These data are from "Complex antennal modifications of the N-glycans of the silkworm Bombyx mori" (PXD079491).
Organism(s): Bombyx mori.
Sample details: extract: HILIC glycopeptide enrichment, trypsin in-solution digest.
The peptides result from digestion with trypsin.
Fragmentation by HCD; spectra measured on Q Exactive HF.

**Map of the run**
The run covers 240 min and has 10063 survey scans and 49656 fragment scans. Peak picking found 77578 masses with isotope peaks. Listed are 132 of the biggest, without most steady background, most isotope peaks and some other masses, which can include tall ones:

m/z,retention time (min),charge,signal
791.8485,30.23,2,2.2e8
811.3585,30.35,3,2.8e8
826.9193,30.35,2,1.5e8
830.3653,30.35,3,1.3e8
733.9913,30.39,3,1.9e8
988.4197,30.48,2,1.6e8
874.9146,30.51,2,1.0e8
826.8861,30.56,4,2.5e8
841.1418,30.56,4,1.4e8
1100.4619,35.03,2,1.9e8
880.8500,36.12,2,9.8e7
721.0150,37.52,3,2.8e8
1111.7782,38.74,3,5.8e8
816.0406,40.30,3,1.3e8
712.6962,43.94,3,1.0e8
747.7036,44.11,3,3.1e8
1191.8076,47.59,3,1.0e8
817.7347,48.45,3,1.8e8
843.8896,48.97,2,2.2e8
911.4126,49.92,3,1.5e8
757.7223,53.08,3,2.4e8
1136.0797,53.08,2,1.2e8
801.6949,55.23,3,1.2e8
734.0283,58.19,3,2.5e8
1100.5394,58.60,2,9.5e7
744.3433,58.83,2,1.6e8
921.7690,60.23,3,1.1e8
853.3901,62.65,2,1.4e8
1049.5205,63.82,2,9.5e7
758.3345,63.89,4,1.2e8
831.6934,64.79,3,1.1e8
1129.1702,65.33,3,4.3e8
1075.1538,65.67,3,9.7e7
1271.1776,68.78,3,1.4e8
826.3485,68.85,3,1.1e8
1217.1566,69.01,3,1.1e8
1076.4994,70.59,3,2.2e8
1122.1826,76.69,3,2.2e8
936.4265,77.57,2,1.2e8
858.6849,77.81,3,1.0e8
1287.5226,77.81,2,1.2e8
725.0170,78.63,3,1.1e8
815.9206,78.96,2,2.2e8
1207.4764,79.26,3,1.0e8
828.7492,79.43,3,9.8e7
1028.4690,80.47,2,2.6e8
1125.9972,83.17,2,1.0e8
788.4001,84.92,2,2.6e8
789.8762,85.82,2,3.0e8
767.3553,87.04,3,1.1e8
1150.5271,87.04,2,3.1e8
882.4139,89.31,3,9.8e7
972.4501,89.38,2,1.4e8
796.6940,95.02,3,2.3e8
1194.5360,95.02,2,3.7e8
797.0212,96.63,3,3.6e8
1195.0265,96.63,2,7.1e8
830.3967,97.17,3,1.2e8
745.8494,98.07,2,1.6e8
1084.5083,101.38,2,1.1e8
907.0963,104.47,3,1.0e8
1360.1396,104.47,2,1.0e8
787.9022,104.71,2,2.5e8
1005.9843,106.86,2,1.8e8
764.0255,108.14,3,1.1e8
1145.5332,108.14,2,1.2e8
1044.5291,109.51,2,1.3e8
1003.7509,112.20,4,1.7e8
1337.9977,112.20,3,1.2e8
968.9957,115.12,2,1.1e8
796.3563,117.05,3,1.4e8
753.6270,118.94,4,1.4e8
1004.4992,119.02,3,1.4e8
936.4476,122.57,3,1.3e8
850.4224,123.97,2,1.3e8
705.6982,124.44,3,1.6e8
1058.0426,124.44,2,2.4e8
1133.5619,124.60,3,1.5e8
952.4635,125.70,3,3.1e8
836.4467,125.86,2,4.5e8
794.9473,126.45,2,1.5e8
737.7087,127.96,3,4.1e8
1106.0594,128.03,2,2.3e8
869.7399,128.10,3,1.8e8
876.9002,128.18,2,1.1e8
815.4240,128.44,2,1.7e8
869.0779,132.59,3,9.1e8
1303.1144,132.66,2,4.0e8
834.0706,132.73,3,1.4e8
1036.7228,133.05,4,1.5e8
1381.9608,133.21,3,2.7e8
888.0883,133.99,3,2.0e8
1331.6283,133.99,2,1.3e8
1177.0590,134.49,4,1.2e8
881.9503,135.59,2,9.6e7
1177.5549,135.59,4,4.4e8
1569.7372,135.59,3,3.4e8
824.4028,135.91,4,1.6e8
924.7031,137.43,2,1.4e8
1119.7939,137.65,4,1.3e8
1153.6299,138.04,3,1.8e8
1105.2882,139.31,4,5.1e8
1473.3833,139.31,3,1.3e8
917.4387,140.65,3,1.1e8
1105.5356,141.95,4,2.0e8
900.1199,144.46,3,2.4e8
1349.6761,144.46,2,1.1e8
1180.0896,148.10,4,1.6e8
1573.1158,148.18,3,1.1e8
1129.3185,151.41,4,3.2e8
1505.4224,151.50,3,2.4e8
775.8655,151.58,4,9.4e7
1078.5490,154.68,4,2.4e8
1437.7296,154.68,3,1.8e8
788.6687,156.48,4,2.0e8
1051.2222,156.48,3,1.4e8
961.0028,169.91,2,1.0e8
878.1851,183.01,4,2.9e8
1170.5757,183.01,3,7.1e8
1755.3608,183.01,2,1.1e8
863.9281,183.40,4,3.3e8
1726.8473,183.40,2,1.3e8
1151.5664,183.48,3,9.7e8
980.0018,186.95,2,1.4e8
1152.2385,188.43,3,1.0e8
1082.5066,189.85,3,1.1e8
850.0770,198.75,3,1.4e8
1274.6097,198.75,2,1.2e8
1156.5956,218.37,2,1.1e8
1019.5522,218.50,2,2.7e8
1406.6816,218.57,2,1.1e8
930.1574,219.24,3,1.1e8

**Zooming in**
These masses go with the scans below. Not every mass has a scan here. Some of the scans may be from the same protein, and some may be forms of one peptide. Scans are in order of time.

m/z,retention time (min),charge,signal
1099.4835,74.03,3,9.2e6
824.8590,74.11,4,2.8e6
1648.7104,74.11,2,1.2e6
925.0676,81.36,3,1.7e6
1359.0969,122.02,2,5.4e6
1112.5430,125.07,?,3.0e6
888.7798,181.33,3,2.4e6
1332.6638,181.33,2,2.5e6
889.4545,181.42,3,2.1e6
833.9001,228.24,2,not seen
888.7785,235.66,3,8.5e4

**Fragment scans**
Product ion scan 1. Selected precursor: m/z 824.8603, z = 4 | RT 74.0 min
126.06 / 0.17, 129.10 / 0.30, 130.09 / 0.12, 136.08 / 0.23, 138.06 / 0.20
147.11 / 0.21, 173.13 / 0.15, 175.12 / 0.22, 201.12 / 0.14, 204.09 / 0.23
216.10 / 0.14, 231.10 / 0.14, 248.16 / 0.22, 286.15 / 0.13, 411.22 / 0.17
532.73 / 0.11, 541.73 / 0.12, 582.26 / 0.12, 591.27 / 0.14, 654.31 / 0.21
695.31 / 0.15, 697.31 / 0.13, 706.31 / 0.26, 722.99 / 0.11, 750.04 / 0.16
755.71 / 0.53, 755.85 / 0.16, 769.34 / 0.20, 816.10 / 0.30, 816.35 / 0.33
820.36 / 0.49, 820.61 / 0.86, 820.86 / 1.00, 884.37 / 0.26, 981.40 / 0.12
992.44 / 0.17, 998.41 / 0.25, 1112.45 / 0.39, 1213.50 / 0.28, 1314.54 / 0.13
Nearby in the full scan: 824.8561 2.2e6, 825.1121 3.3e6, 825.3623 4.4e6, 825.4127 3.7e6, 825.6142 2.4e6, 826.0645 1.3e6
Possible identities:
1. RES(ph)KDGEVTVTEVEQTNTTNNDDGGEYTK (90%)
Protein: LIM zinc-binding domain-containing protein (A0A8R1WIG1)
Explained peaks:
147.11 y1
248.16 y2
411.22 y3
654.31 y6
769.34 y7
884.37 y8
998.41 y9
1112.45 y10
1213.50 y11
1314.54 y12
286.15 b2
981.40 b8
541.73 b9++
591.27 b10++
706.31 b12++
755.85 b13++
820.36 b14++
695.31 b18+++
129.10 y1-H2O
130.09 y1-NH3
532.73 b9-H2O++
582.26 b10-H2O++
697.31 b12-H2O++
820.61 prec-NH3++++
173.13 int. VT-CO
201.12 int. VT
216.10 int. TN
231.10 int. TE
136.08 Imm-Y
820.86 prec-NH3++++ isotope

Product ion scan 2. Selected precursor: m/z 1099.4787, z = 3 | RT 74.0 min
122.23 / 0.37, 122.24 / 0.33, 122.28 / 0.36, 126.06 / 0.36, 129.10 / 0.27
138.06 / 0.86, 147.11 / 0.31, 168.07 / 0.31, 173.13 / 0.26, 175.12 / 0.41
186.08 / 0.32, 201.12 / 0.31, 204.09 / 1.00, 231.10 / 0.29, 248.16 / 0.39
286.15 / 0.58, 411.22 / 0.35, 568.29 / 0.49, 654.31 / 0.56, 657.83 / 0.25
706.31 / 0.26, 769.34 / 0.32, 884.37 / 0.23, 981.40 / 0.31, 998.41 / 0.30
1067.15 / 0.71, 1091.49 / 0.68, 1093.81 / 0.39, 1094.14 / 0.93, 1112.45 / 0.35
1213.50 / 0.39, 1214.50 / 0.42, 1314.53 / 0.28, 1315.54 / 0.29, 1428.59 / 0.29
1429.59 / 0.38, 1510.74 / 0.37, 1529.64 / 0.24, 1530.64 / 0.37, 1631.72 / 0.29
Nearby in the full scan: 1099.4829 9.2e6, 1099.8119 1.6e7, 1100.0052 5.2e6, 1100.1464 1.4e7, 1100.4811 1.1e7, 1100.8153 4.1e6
The same neutral mass as scan 1, at another charge and at about the same time. Recurring here: that scan's y2, y3, y6, y7, y8, y9, y10 and y11.
Possible identities:
1. RES(ph)KDGEVTVTEVEQTNTTNNDDGGEYTK (75%)
Protein: LIM zinc-binding domain-containing protein (A0A8R1WIG1), if the peptide is right
Explained peaks:
147.11 y1
248.16 y2
411.22 y3
654.31 y6
769.34 y7
884.37 y8
998.41 y9
1112.45 y10
1213.50 y11
1428.59 y13
1529.64 y14
286.15 b2
981.40 b8
706.31 b12++
129.10 y1-H2O
1093.81 prec-NH3+++
1094.14 prec-NH3+++ isotope
1214.50 y11 isotope
1429.59 y13 isotope
1530.64 y14 isotope

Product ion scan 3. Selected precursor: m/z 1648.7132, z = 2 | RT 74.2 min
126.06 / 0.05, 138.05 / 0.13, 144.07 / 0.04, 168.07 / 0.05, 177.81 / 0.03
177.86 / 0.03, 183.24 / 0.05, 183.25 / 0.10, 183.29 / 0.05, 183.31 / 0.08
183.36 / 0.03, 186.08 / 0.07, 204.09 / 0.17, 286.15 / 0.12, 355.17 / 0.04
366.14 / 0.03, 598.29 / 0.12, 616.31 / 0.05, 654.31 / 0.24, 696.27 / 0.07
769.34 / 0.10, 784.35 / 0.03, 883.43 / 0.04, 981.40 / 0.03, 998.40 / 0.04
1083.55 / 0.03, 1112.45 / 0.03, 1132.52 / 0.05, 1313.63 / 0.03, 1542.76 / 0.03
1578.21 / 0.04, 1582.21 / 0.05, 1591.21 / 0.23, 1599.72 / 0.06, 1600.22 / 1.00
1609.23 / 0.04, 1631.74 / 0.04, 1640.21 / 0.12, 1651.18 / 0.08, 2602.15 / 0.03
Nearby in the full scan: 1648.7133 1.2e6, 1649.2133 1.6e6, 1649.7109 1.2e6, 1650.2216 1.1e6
Same neutral mass as scan 1, at another charge and at about the same time. Recurring here: scan 1's b2, b8, y6, y7, y9 and y10.
Possible identities:
1. RES(ph)KDGEVTVTEVEQTNTTNNDDGGEYTK (85%)
Protein: LIM zinc-binding domain-containing protein (A0A8R1WIG1)
Explained peaks:
654.31 y6
769.34 y7
998.40 y9
1112.45 y10
286.15 b2
696.27 b5
981.40 b8
355.17 b3-H3PO4
598.29 b5-H3PO4
784.35 b7-H3PO4
883.43 b8-H3PO4
1083.55 b10-H3PO4
1313.63 b12-H3PO4
2602.15 b24-H3PO4
1599.72 prec-H3PO4++
1640.21 prec-NH3++

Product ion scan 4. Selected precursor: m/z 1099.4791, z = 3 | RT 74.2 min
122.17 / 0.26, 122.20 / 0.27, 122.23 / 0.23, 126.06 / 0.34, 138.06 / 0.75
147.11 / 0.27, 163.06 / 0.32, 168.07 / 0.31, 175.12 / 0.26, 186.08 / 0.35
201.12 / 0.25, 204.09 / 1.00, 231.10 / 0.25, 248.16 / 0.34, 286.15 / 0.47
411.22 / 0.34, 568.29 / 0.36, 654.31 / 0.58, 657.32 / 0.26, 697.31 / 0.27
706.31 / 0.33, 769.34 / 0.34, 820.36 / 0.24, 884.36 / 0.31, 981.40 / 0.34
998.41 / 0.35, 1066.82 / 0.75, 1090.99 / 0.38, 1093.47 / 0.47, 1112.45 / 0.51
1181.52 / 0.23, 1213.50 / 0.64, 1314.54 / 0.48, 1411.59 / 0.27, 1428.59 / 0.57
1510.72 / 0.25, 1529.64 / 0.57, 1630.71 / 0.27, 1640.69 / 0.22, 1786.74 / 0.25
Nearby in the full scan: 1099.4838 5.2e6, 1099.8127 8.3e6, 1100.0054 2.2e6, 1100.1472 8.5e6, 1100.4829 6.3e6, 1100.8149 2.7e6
Same neutral mass as scan 1, at another charge and at about the same time. The peaks in common include scan 1's y3, y6, y7, y8, y9, y10, y11 and y12.
Possible identities:
1. RES(ph)KDGEVTVTEVEQTNTTNNDDGGEYTK (50%)
Protein: LIM zinc-binding domain-containing protein (A0A8R1WIG1), if the peptide is right
Explained peaks:
147.11 y1
248.16 y2
411.22 y3
654.31 y6
769.34 y7
884.36 y8
998.41 y9
1112.45 y10
1213.50 y11
1314.54 y12
1428.59 y13
1529.64 y14
1786.74 y16
286.15 b2
981.40 b8
1181.52 b10
706.31 b12++
820.36 b14++
657.32 b12-H3PO4++
697.31 b12-H2O++
1066.82 prec-H3PO4+++
1093.47 prec-H2O+++
201.12 int. VT
231.10 int. TE

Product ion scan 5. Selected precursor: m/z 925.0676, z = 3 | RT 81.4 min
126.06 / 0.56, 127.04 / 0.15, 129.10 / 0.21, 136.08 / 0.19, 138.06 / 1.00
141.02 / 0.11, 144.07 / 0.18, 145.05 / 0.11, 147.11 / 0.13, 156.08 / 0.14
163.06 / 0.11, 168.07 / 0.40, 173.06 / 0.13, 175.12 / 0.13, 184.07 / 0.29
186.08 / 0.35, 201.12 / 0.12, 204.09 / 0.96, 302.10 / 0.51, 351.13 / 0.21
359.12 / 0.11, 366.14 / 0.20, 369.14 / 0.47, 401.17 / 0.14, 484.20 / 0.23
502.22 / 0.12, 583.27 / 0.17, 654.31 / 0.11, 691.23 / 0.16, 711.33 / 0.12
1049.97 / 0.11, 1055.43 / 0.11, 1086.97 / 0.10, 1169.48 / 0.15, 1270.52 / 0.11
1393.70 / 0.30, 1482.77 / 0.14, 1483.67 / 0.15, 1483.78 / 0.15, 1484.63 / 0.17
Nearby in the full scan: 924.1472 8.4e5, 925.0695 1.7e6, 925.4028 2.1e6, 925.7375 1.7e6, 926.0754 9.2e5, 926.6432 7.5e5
Possible identities: no reliable match

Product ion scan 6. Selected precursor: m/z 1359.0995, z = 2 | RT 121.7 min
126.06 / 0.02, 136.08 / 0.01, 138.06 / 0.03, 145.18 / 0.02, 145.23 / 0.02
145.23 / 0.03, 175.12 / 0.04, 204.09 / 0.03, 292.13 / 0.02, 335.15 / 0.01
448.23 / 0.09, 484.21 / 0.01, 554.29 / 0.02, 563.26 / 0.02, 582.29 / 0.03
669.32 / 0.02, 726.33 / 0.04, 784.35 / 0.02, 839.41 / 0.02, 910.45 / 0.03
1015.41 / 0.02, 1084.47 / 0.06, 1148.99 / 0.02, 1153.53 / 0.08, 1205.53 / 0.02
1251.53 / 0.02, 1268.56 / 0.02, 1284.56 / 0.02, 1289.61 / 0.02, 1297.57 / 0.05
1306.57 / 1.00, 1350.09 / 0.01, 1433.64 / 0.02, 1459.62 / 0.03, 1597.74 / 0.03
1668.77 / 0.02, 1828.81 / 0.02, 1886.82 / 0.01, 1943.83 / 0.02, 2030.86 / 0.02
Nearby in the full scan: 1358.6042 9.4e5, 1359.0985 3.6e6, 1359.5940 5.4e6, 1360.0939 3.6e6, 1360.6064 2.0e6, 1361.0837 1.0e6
Possible identities: not identified

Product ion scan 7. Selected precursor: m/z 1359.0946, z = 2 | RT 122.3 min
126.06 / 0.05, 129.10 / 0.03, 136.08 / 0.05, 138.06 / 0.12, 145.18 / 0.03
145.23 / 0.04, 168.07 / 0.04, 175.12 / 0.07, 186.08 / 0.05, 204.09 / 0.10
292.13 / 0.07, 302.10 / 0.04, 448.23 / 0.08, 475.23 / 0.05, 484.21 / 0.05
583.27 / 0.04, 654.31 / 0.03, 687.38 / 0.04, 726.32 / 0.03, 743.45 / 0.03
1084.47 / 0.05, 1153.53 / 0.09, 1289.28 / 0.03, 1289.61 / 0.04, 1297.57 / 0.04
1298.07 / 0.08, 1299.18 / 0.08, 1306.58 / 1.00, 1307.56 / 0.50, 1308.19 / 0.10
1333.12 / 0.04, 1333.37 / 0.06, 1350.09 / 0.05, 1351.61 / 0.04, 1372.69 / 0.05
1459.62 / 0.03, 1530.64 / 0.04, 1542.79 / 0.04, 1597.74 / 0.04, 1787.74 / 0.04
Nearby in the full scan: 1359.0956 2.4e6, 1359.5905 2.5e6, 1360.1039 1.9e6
Possible identities:
1. DGEVTVTEVEQTNTTNN(deam)DDGGEYTK (20%)
2. DGEVTVTEVEQTNTTN(deam)NDDGGEYTK (15%)
3. DGEVTVTEVEQTN(deam)TTNNDDGGEYTK (15%)
Localization is not certain.
Protein: LIM zinc-binding domain-containing protein (A0A8R1WIG1), if the peptide is right
Explained peaks (best match):
654.31 y6
1530.64 y14
1787.74 y16
302.10 b3
129.10 y1-H2O
484.21 b5-H2O
583.27 b6-H2O
1350.09 prec-H2O++
136.08 Imm-Y

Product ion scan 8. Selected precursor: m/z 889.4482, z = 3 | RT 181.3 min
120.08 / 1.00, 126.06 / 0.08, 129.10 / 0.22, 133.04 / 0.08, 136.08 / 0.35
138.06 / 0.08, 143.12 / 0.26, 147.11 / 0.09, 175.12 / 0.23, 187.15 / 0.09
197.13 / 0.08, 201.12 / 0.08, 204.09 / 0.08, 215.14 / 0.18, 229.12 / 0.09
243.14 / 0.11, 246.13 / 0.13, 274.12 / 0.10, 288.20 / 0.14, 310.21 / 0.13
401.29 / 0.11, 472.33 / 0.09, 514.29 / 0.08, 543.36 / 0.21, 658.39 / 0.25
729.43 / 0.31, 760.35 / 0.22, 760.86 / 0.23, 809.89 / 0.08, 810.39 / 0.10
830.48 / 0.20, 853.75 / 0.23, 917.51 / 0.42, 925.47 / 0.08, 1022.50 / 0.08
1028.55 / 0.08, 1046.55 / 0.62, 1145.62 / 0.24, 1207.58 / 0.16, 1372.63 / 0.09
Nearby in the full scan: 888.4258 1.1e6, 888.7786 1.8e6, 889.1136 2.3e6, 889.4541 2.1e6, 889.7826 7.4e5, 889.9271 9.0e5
Possible identities:
1. LTLADAGDSVEDANFVESTADAAILR selected as M+2 (99%)
Protein: leucine--tRNA ligase (A0A8R2M102)
Explained peaks:
175.12 y1
288.20 y2
401.29 y3
472.33 y4
543.36 y5
658.39 y6
729.43 y7
830.48 y8
917.51 y9
1046.55 y10
1145.62 y11
215.14 b2
514.29 b5
1372.63 b14
1028.55 y10-H2O
197.13 b2-H2O
310.21 b3-H2O
925.47 b10-H2O
187.15 a2
201.12 int. VE-CO
229.12 int. VE
120.08 Imm-F

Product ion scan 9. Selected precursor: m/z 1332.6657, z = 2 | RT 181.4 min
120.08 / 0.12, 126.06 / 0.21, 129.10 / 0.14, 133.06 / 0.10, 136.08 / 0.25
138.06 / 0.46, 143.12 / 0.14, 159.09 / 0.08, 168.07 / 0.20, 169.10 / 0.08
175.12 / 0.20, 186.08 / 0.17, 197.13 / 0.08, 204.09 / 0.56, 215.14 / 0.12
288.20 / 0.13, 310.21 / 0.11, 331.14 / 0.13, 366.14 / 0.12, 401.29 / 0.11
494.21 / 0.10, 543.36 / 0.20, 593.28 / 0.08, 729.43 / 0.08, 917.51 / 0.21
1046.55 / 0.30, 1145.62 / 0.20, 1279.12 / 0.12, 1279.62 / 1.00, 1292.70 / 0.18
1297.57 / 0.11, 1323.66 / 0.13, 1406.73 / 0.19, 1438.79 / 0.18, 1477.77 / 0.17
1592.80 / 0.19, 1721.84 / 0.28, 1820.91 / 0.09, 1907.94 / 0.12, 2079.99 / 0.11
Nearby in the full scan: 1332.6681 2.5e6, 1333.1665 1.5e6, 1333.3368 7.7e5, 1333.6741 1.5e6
Possible identities:
1. LTLADAGDSVEDANFVESTADAAILR (99%)
Protein: leucine--tRNA ligase (A0A8R2M102)
Explained peaks:
175.12 y1
288.20 y2
401.29 y3
543.36 y5
729.43 y7
917.51 y9
1046.55 y10
1145.62 y11
1292.70 y12
1406.73 y13
1477.77 y14
1592.80 y15
1721.84 y16
1820.91 y17
1907.94 y18
2079.99 y20
215.14 b2
197.13 b2-H2O
310.21 b3-H2O
1323.66 prec-H2O++
120.08 Imm-F

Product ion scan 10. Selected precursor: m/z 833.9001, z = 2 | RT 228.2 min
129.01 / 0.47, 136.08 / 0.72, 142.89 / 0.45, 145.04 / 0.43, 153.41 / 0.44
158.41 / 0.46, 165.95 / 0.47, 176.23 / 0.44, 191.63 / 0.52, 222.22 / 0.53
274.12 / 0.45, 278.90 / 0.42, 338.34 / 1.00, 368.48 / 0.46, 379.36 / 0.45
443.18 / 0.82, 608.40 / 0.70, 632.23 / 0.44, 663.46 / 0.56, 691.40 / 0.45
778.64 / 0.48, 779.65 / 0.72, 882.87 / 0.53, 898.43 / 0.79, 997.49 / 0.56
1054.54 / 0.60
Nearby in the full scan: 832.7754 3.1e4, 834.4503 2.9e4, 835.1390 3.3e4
Possible identities:
1. (ac)-ADVDVQVQYTTTER (60%)
Protein: LIM zinc-binding domain-containing protein (A0A8R1WIG1), if the peptide is right
Explained peaks:
898.43 y7
997.49 y8
443.18 b4
136.08 Imm-Y

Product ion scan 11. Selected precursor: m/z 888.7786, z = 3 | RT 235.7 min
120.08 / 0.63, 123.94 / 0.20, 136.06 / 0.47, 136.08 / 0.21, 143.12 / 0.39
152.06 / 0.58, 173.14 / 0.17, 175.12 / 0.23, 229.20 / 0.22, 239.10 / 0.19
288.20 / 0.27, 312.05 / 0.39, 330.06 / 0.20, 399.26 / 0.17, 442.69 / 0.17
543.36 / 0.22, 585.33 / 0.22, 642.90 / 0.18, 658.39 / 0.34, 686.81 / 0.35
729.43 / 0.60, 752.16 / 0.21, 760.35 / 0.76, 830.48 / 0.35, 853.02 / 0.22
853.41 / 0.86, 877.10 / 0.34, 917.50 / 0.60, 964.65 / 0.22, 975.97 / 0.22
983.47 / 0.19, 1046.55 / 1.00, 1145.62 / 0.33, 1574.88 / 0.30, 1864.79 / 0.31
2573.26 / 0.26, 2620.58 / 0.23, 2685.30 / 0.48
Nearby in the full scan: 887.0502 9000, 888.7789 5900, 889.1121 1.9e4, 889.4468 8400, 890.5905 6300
Same neutral mass as scan 9, in a different charge state, but 54 min later. Shared peaks include scan 9's y1, y2, y5, y7, y9, y10 and y11.
Possible identities:
1. LTLADAGDSVEDANFVESTADAAILR (90%)
Protein: leucine--tRNA ligase (A0A8R2M102)
Explained peaks:
175.12 y1
288.20 y2
543.36 y5
658.39 y6
729.43 y7
830.48 y8
917.50 y9
1046.55 y10
1145.62 y11
399.26 b4
585.33 b6
120.08 Imm-F

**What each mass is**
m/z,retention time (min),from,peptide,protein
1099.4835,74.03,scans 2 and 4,RES(ph)KDGEVTVTEVEQTNTTNNDDGGEYTK (uncertain),"LIM zinc-binding domain-containing protein (A0A8R1WIG1), if the peptide is right"
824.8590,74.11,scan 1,RES(ph)KDGEVTVTEVEQTNTTNNDDGGEYTK,LIM zinc-binding domain-containing protein (A0A8R1WIG1)
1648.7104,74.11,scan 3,RES(ph)KDGEVTVTEVEQTNTTNNDDGGEYTK,LIM zinc-binding domain-containing protein (A0A8R1WIG1)
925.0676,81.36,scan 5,no label,-
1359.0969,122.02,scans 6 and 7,DGEVTVTEVEQTNTTNN(deam)DDGGEYTK (only a guess),"LIM zinc-binding domain-containing protein (A0A8R1WIG1), if the peptide is right"
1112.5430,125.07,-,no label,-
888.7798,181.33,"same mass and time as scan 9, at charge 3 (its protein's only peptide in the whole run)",LTLADAGDSVEDANFVESTADAAILR,leucine--tRNA ligase (A0A8R2M102) (rests on one peptide)
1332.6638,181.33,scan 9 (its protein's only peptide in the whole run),LTLADAGDSVEDANFVESTADAAILR,leucine--tRNA ligase (A0A8R2M102) (rests on one peptide)
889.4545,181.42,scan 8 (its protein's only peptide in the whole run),LTLADAGDSVEDANFVESTADAAILR selected as M+2,leucine--tRNA ligase (A0A8R2M102) (rests on one peptide)
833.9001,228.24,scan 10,(ac)-ADVDVQVQYTTTER (uncertain),"LIM zinc-binding domain-containing protein (A0A8R1WIG1), if the peptide is right"
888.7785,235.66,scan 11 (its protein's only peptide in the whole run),LTLADAGDSVEDANFVESTADAAILR,leucine--tRNA ligase (A0A8R2M102) (rests on one peptide)